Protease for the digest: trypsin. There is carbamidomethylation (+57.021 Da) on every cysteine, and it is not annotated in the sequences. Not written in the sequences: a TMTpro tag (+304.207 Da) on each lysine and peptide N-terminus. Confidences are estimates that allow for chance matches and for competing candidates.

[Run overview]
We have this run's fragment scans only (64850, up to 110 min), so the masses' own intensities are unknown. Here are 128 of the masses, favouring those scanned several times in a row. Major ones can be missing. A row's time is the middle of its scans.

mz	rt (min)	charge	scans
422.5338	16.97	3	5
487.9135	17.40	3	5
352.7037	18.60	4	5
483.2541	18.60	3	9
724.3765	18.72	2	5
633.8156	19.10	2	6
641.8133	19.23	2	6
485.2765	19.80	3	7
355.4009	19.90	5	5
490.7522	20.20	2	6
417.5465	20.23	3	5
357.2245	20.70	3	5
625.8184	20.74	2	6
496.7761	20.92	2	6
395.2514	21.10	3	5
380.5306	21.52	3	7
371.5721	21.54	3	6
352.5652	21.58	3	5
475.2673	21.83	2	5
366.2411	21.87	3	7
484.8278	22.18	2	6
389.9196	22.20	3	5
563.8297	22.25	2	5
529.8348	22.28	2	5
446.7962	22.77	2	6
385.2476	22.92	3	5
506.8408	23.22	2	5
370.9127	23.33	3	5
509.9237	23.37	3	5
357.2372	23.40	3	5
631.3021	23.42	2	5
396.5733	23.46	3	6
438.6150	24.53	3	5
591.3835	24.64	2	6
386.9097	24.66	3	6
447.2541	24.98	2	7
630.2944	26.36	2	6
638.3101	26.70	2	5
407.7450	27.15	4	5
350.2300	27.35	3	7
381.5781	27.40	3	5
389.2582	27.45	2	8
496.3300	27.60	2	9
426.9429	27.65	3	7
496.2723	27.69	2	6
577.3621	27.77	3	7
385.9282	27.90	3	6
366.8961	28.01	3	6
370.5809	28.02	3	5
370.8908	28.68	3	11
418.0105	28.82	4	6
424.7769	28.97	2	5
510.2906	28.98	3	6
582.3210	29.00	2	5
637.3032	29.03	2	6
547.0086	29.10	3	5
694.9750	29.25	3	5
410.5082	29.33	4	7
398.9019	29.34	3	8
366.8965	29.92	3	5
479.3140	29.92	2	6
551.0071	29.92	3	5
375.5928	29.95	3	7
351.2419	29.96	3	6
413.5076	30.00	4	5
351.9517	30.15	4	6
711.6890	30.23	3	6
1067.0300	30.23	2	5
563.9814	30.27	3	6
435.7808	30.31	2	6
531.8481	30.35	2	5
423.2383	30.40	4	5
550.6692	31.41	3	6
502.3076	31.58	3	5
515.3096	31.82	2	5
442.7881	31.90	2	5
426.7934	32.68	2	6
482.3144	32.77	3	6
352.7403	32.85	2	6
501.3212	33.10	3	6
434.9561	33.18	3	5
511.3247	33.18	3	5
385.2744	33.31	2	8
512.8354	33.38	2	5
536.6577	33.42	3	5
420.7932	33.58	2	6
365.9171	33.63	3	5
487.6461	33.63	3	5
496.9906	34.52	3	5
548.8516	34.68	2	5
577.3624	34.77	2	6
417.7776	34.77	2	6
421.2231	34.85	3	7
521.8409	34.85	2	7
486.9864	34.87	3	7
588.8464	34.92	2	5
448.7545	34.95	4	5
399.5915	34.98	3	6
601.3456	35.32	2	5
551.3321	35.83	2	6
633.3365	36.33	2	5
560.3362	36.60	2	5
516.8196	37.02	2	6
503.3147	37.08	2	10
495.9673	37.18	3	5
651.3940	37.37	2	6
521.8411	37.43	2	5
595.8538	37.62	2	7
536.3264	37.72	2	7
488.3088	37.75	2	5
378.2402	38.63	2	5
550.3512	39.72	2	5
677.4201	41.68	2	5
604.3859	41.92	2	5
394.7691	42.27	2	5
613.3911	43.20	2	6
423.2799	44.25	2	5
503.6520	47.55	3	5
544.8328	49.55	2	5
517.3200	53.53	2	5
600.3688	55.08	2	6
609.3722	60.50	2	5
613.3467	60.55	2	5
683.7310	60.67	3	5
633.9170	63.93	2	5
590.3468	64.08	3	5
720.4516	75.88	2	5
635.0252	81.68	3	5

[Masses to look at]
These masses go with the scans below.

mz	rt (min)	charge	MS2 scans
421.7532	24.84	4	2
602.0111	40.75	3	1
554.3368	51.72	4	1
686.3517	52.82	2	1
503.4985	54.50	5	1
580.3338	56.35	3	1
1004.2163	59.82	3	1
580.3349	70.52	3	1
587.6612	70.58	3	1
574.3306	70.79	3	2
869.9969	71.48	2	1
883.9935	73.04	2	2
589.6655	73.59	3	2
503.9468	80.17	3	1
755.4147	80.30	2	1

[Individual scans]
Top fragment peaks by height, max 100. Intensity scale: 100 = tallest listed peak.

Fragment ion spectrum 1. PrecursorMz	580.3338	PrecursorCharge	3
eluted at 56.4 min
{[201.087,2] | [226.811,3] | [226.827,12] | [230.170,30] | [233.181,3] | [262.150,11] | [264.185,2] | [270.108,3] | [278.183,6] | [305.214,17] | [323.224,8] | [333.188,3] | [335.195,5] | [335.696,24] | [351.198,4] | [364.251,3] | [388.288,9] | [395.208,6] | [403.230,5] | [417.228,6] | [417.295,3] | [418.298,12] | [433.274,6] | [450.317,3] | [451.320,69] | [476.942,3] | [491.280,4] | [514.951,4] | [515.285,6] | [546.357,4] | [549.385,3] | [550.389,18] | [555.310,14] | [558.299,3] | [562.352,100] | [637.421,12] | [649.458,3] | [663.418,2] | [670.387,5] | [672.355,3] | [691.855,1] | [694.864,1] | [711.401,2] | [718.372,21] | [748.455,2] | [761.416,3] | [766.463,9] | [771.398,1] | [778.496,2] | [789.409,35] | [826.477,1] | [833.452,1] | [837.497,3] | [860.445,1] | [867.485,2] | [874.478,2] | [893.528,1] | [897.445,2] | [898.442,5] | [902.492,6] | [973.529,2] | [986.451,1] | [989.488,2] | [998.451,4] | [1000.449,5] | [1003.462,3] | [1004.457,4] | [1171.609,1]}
Marked peaks: 305.21 (tag ion), 364.25 (a1), 451.32 (y1), 550.39 (y2), 555.31 (b2), 637.42 (y3), 718.37 (b3), 748.46 (y4-18), 761.42 (a4), 766.46 (y4), 771.40 (b4-18), 789.41 (b4), 837.50 (y5), 902.49 (b5), 973.53 (b6)
Putative peptide: SYYALAESVK
Match probability: 99%
Runners-up: none found
Probably mixed in: LHDYYKDEVVK (4+, m/z 581.09): 649.46 (y3), 670.39 (b3), 778.50 (y4), 833.45 (b4), 893.53 (y5)

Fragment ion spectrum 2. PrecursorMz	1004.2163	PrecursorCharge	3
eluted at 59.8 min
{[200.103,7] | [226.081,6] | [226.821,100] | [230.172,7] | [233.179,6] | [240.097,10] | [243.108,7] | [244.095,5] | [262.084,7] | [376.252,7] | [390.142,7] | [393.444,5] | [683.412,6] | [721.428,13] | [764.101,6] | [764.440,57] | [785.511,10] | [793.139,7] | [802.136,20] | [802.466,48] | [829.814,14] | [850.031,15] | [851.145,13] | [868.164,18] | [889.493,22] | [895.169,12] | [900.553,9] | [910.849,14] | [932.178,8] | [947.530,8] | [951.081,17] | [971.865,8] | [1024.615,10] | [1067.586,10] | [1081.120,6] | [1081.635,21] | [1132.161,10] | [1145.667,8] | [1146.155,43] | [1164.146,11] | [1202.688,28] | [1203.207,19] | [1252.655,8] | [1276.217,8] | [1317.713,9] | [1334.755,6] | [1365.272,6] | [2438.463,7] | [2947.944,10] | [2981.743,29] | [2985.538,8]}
Marked peaks: 200.10 (y2-18), 376.25 (b1), 390.14 (internal M[+15.9949]NQ), 785.51 (b6(2+)), 850.03 (b7(2+)), 900.55 (b8(2+)), 951.08 (b9(2+)), 1024.62 (b10(2+)), 1081.64 (b11(2+)), 1146.16 (b12(2+)), 1202.69 (b13(2+)), 1276.22 (b14(2+))
Putative peptide: AKVTEKETTFNELM[+15.9949]NQQA
Match probability: 99%
Runners-up: none found

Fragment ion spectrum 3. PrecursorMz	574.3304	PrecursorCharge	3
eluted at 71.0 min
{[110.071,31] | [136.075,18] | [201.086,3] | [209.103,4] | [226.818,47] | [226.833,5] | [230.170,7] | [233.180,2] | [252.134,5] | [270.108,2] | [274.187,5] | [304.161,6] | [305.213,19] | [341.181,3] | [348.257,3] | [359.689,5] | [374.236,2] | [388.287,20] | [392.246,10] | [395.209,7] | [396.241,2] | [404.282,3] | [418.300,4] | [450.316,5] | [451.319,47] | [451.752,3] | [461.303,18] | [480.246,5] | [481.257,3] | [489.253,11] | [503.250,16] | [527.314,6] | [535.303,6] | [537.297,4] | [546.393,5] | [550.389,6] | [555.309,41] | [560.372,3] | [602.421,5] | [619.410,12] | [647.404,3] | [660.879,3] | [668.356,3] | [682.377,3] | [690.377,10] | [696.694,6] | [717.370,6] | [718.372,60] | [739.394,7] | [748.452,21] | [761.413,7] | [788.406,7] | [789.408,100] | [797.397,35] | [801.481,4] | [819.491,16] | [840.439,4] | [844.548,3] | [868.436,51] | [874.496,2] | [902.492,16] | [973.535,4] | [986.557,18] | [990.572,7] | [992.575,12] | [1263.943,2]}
Against scan 1, the neutral mass is about 18.01 Da lighter. The peaks in common include that scan's b2, b3, b4, b5, b6, y1 and y2. Moved by the same mass: scan 1's y3 to 619.41, y4 to 748.45, y5 to 819.49.
Marked peaks: 136.08 (immonium Y), 201.09 (internal AE), 270.11 (internal AES[-18.0106]), 305.21 (tag ion), 392.25 (b1), 451.32 (y1), 527.31 (a2), 537.30 (b2-18), 550.39 (y2), 555.31 (b2), 619.41 (y3), 690.38 (a3), 718.37 (b3), 748.45 (y4), 761.41 (a4), 789.41 (b4), 801.48 (y5-18), 819.49 (y5), 874.50 (a5), 902.49 (b5), 973.54 (b6)
Putative peptide: SYYALAES[-18.0106]VK
Match probability: 90%
Runners-up: none found

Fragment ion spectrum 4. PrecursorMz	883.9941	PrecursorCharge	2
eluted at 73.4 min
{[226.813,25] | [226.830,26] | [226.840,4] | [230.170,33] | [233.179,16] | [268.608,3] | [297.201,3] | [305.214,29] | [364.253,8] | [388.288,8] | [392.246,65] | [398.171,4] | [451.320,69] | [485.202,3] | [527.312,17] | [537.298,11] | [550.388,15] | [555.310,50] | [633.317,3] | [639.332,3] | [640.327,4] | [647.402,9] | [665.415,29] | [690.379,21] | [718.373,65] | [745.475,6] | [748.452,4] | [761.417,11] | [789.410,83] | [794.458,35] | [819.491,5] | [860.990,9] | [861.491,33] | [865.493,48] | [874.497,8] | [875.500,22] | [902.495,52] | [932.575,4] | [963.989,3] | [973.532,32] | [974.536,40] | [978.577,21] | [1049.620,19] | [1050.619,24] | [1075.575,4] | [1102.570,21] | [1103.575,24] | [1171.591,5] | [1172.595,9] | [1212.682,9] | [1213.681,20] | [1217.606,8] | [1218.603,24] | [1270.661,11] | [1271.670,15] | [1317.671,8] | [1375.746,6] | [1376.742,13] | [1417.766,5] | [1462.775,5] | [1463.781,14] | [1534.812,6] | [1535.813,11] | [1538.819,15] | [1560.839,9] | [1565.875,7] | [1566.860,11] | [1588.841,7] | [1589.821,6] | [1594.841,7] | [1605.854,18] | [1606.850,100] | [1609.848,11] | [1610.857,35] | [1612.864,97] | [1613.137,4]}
Against scan 1, this peptide measures about 27.99 Da heavier. Shared peaks include that scan's b2, b3, b4, b5, b6, y1 and y2. Moved by the same mass: that scan's y3 to 665.42, y4 to 794.46, y5 to 865.49.
Marked peaks: 305.21 (tag ion), 364.25 (a1), 392.25 (b1), 398.17 (internal YYA), 451.32 (y1), 527.31 (a2), 537.30 (b2-18), 550.39 (y2), 555.31 (b2), 647.40 (y3-18), 665.42 (y3), 690.38 (a3), 718.37 (b3), 761.42 (a4), 789.41 (b4), 794.46 (y4), 865.49 (y5), 874.50 (a5), 902.50 (b5), 973.53 (b6), 978.58 (y6), 1049.62 (y7), 1050.62 (y7 iso1), 1102.57 (b7), 1103.58 (b7 iso1), 1212.68 (y8), 1217.61 (b8), 1375.75 (y9)
Putative peptide: SYYALAES[+27.9949]VK
Match probability: 90%
Runners-up: none found

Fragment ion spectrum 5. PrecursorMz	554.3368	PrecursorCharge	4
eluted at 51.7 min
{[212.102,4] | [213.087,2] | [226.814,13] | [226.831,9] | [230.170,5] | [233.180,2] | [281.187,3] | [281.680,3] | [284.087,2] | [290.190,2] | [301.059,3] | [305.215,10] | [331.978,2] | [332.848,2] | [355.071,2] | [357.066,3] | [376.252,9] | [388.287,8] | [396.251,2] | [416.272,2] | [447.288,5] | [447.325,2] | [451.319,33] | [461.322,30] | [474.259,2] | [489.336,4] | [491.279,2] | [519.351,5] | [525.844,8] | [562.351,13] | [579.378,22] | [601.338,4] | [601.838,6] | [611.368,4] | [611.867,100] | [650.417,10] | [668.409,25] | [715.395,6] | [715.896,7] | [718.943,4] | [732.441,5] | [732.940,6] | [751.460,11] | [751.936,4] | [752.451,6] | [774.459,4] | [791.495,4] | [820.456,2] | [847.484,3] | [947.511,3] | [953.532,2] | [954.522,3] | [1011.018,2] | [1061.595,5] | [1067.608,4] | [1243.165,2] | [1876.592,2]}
Marked peaks: 281.68 (y2-17(2+)), 290.19 (y2(2+)), 305.22 (tag ion), 376.25 (b1), 451.32 (y1), 461.32 (b3(2+)), 489.34 (b2), 525.84 (b4(2+)), 562.35 (y2-17), 579.38 (y2), 611.87 (b6(2+)), 650.42 (y3), 668.41 (b7(2+)), 732.44 (b8(2+)), 732.94 (b8(2+) iso1), 751.46 (y4)
Putative peptide: ALKEGDIQTAQK
Match probability: 99%
Runners-up: none found

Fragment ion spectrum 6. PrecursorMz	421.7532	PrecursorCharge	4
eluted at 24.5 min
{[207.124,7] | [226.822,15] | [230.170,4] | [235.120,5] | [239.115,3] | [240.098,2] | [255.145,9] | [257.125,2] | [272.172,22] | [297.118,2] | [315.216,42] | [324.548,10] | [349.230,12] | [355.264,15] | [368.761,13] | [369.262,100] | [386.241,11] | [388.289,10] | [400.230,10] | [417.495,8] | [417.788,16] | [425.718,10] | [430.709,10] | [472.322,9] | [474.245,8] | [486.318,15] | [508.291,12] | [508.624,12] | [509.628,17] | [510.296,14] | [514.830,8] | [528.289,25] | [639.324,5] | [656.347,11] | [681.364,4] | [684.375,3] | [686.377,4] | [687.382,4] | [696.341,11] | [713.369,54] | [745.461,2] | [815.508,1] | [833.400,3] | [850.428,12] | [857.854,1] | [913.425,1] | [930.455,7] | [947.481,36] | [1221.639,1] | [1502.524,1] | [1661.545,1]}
Marked peaks: 207.12 (internal PH-28), 235.12 (internal PH), 255.15 (y2-17), 257.13 (internal QQ), 272.17 (y2), 324.55 (b3(3+)), 369.26 (b1(2+)), 386.24 (b5(3+)), 400.23 (y3), 417.50 (parent-17(4+)), 417.79 (b2(2+)), 425.72 (y7(2+)), 474.25 (y8(2+)), 486.32 (b3(2+)), 514.83 (b4(2+)), 528.29 (y4), 639.32 (y5-17), 656.35 (y5), 696.34 (y6-17), 713.37 (y6), 833.40 (y7-17), 850.43 (y7), 930.46 (y8-17), 947.48 (y8)
Putative peptide: KPHGQQQPR
Match probability: 99%
Runners-up: none found

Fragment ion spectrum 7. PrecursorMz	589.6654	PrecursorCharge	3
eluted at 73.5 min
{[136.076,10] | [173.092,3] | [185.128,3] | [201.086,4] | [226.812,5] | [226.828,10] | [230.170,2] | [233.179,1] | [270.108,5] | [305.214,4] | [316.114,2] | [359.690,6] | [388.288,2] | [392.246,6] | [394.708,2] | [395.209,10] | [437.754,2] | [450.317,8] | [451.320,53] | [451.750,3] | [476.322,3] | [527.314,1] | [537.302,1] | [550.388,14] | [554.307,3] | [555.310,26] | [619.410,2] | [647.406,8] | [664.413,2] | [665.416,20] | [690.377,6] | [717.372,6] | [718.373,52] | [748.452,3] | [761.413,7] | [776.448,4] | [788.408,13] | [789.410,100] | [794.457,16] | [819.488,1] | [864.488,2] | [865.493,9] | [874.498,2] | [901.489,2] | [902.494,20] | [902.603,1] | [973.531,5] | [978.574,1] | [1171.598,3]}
Same neutral mass as scan 4, in a different charge state and at about the same time. Recurring here: that scan's b5, b6, y1, y2, y3, y4, y5 and y6.
Marked peaks: 136.08 (immonium Y), 173.09 (internal AE-28), 185.13 (internal AL), 201.09 (internal AE), 305.21 (tag ion), 316.11 (internal AES[+27.9949]), 392.25 (b1), 451.32 (y1), 527.31 (a2), 537.30 (b2-18), 550.39 (y2), 555.31 (b2), 647.41 (y3-18), 665.42 (y3), 690.38 (a3), 718.37 (b3), 761.41 (a4), 776.45 (y4-18), 789.41 (b4), 794.46 (y4), 865.49 (y5), 874.50 (a5), 902.49 (b5), 973.53 (b6), 978.57 (y6)
Putative peptide: SYYALAES[+27.9949]VK
Match probability: 90%
Runners-up: none found

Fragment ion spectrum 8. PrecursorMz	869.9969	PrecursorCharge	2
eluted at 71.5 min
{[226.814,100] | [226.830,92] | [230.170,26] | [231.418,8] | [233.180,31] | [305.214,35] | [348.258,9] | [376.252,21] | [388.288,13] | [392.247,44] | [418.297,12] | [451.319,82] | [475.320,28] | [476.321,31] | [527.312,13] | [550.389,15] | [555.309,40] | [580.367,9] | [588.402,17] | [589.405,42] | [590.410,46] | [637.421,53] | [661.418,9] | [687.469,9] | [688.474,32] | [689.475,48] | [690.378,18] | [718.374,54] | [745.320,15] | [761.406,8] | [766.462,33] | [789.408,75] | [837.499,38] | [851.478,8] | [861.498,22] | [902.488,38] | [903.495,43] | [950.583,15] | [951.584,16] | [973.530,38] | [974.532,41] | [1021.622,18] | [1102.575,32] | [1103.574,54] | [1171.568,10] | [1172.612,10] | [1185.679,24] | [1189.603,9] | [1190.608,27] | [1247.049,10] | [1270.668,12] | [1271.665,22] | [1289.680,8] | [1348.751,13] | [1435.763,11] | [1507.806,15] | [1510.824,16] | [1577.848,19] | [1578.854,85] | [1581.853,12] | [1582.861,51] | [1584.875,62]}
The same neutral mass as scan 1, in a different charge state, but 15 min later. Recurring here: scan 1's b4, b5, b6, y1, y2, y3, y4 and y5.
Marked peaks: 305.21 (tag ion), 392.25 (b1), 451.32 (y1), 527.31 (a2), 550.39 (y2), 555.31 (b2), 637.42 (y3), 690.38 (a3), 718.37 (b3), 766.46 (y4), 789.41 (b4), 837.50 (y5), 902.49 (b5), 903.50 (b5 iso1), 950.58 (y6), 951.58 (y6 iso1), 973.53 (b6), 974.53 (b6 iso1), 1021.62 (y7), 1102.58 (b7), 1189.60 (b8), 1270.67 (b9-18)
Putative peptide: SYYALAESVK
Match probability: 99%
Runners-up: none found

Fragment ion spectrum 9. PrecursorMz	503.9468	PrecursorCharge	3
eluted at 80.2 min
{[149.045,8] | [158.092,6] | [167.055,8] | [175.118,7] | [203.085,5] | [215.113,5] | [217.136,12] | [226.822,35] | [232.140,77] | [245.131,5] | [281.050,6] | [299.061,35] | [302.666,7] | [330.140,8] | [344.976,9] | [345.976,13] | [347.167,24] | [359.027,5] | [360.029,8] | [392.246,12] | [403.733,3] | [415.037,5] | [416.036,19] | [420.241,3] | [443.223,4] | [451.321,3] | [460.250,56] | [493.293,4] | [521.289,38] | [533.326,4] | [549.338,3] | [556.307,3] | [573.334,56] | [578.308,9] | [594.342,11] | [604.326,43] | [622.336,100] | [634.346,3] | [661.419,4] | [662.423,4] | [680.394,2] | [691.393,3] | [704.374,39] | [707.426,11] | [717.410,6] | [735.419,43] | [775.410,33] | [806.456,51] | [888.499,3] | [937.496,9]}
Marked peaks: 158.09 (y1-17), 175.12 (y1), 203.09 (internal AM), 215.11 (y2-17), 217.14 (internal MI-28), 232.14 (y2), 245.13 (internal MI), 330.14 (y3-17), 347.17 (y3), 392.25 (b1), 443.22 (y4-17), 460.25 (y4), 493.29 (a2), 521.29 (b2), 556.31 (y5-17), 573.33 (y5), 594.34 (a3), 604.33 (b3-18), 622.34 (b3), 704.37 (y6), 707.43 (a4), 717.41 (b4-18), 735.42 (b4), 775.41 (y7), 806.46 (b5), 888.50 (y8), 937.50 (b6)
Putative peptide: SETLAMIIDGR
Match probability: 99%
Runners-up: none found

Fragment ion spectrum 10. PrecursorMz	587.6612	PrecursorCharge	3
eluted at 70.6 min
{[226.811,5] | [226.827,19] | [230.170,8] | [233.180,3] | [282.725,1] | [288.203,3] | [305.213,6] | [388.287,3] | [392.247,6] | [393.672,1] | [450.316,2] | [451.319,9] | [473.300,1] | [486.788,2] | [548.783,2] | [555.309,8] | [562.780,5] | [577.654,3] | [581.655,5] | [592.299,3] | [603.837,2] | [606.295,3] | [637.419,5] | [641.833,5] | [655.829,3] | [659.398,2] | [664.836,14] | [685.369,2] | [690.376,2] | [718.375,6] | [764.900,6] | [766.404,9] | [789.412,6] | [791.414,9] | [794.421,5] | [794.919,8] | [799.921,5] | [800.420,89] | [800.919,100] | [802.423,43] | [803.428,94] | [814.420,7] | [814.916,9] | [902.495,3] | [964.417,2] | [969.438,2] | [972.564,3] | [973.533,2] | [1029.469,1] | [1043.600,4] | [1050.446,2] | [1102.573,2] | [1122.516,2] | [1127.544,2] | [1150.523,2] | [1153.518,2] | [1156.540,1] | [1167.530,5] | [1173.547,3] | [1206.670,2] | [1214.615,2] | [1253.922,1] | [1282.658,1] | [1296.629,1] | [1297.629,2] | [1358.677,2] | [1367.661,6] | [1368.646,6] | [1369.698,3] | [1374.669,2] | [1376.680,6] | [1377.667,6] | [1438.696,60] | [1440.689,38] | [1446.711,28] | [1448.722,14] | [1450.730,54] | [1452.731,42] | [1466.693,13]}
Marked peaks: 305.21 (tag ion), 392.25 (b1), 451.32 (y1), 486.79 (y6(2+)), 555.31 (b2), 581.66 (parent-18(3+)), 603.84 (y8(2+)), 637.42 (y3), 685.37 (y9(2+)), 690.38 (a3), 718.38 (b3), 789.41 (b4), 902.50 (b5), 972.56 (y6), 973.53 (b6), 1043.60 (y7), 1206.67 (y8)
Putative peptide: SYYALAESVK, carrying a sodium ion in place of a proton (+21.982 Da) at an undetermined site
Match probability: 40%
Runners-up: none found

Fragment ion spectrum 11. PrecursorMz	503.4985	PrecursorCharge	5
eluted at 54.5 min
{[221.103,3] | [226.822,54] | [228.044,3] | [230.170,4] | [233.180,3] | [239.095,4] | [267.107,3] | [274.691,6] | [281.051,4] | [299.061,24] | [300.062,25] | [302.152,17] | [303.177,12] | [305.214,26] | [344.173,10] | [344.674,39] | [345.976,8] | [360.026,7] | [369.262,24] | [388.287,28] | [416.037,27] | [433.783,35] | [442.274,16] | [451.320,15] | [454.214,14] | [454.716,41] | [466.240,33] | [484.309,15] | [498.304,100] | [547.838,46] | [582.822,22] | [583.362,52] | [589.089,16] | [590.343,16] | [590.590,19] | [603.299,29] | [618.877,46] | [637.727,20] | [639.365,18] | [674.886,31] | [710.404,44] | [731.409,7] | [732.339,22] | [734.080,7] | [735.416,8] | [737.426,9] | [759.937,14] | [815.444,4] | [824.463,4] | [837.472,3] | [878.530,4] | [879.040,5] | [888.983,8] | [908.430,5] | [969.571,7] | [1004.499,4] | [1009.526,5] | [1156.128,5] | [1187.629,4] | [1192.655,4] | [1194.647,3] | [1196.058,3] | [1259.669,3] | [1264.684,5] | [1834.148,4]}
Marked peaks: 267.11 (internal EH), 302.15 (y4(2+)), 303.18 (y2), 305.21 (tag ion), 369.26 (b1(2+)), 433.78 (b2(2+)), 466.24 (y3), 498.30 (b3(2+)), 547.84 (b4(2+)), 582.82 (y6(2+)), 583.36 (b5(2+)), 603.30 (y4), 618.88 (b6(2+)), 637.73 (b9(3+)), 639.37 (y7(2+)), 674.89 (y8(2+)), 710.40 (y9(2+)), 732.34 (y5), 759.94 (y10(2+)), 824.46 (y11(2+)), 888.98 (y12(2+))
Putative peptide: KEEVAALKEHYQR
Match probability: 99%
Runners-up: none found

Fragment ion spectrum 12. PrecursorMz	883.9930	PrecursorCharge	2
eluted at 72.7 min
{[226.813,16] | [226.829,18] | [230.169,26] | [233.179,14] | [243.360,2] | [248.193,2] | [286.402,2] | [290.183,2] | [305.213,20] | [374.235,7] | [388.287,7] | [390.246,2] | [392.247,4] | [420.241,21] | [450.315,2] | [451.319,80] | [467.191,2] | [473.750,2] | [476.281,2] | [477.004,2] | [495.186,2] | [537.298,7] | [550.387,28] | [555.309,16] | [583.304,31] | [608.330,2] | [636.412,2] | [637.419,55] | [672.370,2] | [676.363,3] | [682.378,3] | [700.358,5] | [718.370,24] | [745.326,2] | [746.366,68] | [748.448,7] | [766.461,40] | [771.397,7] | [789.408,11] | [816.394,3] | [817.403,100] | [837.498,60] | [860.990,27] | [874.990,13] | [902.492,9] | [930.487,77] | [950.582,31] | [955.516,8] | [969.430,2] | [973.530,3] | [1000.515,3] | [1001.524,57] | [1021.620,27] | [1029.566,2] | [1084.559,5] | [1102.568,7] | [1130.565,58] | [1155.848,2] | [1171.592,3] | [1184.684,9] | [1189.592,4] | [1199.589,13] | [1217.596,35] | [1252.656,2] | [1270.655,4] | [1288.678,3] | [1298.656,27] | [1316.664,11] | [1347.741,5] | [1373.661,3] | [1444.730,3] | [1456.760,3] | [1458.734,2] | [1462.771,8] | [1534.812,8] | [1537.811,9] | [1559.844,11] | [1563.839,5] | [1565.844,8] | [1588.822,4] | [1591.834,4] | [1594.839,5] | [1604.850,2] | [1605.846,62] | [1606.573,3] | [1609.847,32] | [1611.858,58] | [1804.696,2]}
The same precursor as scan 4. A modification may sit on another residue here, which would move the fragments between the two sites. The peaks in common include scan 4's b8, y1 and y2.
Marked peaks: 305.21 (tag ion), 392.25 (a1), 420.24 (b1), 451.32 (y1), 550.39 (y2), 555.31 (a2), 583.30 (b2), 637.42 (y3), 718.37 (a3), 746.37 (b3), 748.45 (y4-18), 766.46 (y4), 789.41 (a4), 817.40 (b4), 837.50 (y5), 874.99 (parent-18(2+)), 902.49 (a5), 930.49 (b5), 950.58 (y6), 973.53 (a6), 1001.52 (b6), 1021.62 (y7), 1102.57 (a7), 1130.57 (b7), 1184.68 (y8), 1199.59 (b8-18), 1217.60 (b8), 1288.68 (a9), 1298.66 (b9-18), 1316.66 (b9), 1347.74 (y9)
Putative peptide: S[+27.9949]YYALAESVK
Match probability: 90%
Runners-up: none found

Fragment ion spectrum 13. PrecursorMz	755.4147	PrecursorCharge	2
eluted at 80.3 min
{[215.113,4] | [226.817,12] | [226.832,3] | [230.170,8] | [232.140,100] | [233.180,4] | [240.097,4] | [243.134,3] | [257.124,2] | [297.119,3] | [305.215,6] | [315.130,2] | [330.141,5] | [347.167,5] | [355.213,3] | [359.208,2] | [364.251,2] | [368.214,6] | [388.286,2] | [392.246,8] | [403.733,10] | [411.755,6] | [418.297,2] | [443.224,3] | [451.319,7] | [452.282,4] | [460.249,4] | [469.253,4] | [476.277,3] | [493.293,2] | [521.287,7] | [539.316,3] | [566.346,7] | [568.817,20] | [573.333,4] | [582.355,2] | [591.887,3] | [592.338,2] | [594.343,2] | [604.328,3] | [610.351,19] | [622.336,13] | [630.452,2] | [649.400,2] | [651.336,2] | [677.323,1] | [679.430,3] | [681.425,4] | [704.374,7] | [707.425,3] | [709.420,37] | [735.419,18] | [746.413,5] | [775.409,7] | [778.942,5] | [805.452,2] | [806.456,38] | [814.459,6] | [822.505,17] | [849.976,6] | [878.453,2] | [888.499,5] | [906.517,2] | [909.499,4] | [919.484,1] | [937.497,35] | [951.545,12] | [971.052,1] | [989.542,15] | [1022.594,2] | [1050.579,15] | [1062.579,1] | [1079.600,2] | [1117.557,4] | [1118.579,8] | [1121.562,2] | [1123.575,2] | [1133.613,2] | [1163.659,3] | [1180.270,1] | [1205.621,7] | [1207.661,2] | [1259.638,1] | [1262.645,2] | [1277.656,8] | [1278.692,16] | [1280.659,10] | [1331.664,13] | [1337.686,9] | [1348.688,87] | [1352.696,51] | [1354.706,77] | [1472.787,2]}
The same neutral mass as scan 9, in a different charge state and at about the same time. Recurring here: scan 9's b6, y2, y3, y4, y5, y6, y7 and y8.
Marked peaks: 215.11 (y2-17), 232.14 (y2), 305.22 (tag ion), 330.14 (y3-17), 347.17 (y3), 364.25 (a1), 392.25 (b1), 443.22 (y4-17), 460.25 (y4), 493.29 (a2), 521.29 (b2), 573.33 (y5), 594.34 (a3), 604.33 (b3-18), 622.34 (b3), 704.37 (y6), 707.43 (a4), 735.42 (b4), 746.41 (parent-18(2+)), 775.41 (y7), 806.46 (b5), 888.50 (y8), 909.50 (a6), 919.48 (b6-18), 937.50 (b6), 989.54 (y9), 1050.58 (b7), 1118.58 (y10), 1163.66 (b8), 1278.69 (b9)
Putative peptide: SETLAMIIDGR
Match probability: 99%
Runners-up: none found

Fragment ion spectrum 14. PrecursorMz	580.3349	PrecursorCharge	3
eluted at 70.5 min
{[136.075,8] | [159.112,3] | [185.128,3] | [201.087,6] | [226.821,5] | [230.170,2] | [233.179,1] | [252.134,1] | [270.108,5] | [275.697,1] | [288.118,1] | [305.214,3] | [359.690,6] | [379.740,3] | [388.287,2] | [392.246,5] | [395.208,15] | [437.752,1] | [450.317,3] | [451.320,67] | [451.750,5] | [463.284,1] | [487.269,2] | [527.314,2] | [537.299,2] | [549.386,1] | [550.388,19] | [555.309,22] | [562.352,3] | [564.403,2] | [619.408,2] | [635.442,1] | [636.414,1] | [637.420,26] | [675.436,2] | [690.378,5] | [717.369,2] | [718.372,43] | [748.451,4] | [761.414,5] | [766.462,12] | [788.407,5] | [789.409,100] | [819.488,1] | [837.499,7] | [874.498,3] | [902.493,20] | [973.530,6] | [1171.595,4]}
The same precursor as scan 1, but 14 min later. Shared peaks include that scan's b4, b5, b6, y1, y2, y3, y4 and y5.
Marked peaks: 136.08 (immonium Y), 185.13 (internal AL), 201.09 (internal AE), 270.11 (internal AES-18), 275.70 (y2(2+)), 288.12 (internal AES), 305.21 (tag ion), 392.25 (b1), 451.32 (y1), 527.31 (a2), 537.30 (b2-18), 550.39 (y2), 555.31 (b2), 619.41 (y3-18), 637.42 (y3), 690.38 (a3), 718.37 (b3), 748.45 (y4-18), 761.41 (a4), 766.46 (y4), 789.41 (b4), 819.49 (y5-18), 837.50 (y5), 874.50 (a5), 902.49 (b5), 973.53 (b6), 1171.60 (b8-18)
Putative peptide: SYYALAESVK
Match probability: 99%
Runners-up: none found

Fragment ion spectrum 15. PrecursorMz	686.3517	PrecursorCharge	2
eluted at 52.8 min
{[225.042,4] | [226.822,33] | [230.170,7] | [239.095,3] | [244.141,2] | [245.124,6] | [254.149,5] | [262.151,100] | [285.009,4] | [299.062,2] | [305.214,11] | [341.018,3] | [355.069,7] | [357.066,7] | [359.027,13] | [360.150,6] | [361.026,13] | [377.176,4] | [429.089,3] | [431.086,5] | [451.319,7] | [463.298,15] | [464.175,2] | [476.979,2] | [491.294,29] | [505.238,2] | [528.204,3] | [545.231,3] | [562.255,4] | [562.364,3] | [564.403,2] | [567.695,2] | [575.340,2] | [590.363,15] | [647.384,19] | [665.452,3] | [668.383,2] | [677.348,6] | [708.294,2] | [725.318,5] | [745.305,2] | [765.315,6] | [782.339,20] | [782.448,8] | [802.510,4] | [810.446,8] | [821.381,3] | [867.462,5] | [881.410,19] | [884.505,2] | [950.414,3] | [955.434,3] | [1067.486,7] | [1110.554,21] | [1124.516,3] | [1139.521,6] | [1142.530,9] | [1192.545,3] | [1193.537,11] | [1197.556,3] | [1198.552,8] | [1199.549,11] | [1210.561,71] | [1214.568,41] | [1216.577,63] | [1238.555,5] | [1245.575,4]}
Marked peaks: 244.14 (y2-18), 245.12 (y2-17), 262.15 (y2), 305.21 (tag ion), 360.15 (y3-17), 377.18 (y3), 463.30 (a1), 464.18 (internal YGQD), 491.29 (b1), 505.24 (y4), 545.23 (y5-17), 562.26 (y5), 562.36 (a2), 590.36 (b2), 647.38 (b3), 677.35 (parent-18(2+)), 708.29 (y6-17), 725.32 (y6), 765.32 (y7-17), 782.34 (y7), 782.45 (a4), 810.45 (b4), 867.46 (b5), 881.41 (y8), 1110.55 (b7)
Putative peptide: WVGYGQDSR
Match probability: 99%
Runners-up: none found

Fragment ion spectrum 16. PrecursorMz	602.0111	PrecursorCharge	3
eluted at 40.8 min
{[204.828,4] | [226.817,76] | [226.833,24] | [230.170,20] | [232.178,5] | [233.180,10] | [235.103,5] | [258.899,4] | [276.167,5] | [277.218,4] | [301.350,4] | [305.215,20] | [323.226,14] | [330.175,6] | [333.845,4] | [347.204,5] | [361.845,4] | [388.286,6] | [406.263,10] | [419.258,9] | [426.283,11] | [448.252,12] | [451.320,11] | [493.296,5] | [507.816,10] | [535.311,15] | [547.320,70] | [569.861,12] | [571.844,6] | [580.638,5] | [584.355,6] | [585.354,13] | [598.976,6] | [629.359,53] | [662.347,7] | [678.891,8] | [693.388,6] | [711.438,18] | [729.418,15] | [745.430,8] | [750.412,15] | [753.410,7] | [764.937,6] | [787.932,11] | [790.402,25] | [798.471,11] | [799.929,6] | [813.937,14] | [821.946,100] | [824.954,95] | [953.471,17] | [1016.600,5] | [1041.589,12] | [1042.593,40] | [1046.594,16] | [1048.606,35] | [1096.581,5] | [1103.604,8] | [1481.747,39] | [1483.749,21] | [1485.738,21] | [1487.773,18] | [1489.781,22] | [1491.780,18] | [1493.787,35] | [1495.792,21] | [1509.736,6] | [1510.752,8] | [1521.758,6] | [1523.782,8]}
Marked peaks: 276.17 (y2), 305.22 (tag ion), 330.18 (y3-17), 347.20 (y3), 419.26 (b1), 426.28 (b2(2+)), 448.25 (y4), 507.82 (b3(2+)), 547.32 (y5), 571.84 (b5(2+)), 629.36 (b6(2+)), 662.35 (y6), 678.89 (b7(2+)), 693.39 (y10(2+)), 729.42 (b8(2+)), 764.94 (b9(2+)), 790.40 (y8), 953.47 (y9)
Putative peptide: NKYGADVTATR
Match probability: 99%
Runners-up: none found

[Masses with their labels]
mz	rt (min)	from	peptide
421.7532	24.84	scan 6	KPHGQQQPR
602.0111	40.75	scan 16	NKYGADVTATR
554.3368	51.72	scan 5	ALKEGDIQTAQK
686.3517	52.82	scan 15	WVGYGQDSR
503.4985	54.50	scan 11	KEEVAALKEHYQR
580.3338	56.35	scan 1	SYYALAESVK
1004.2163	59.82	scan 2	AKVTEKETTFNELM[+15.9949]NQQA
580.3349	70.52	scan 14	SYYALAESVK
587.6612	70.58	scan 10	SYYALAESVK plus a sodium ion in place of a proton (+21.982 Da), site not determined (only a guess)
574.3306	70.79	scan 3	SYYALAES[-18.0106]VK
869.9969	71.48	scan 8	SYYALAESVK
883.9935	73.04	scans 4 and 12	SYYALAES[+27.9949]VK
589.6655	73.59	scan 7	SYYALAES[+27.9949]VK
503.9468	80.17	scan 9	SETLAMIIDGR
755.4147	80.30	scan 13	SETLAMIIDGR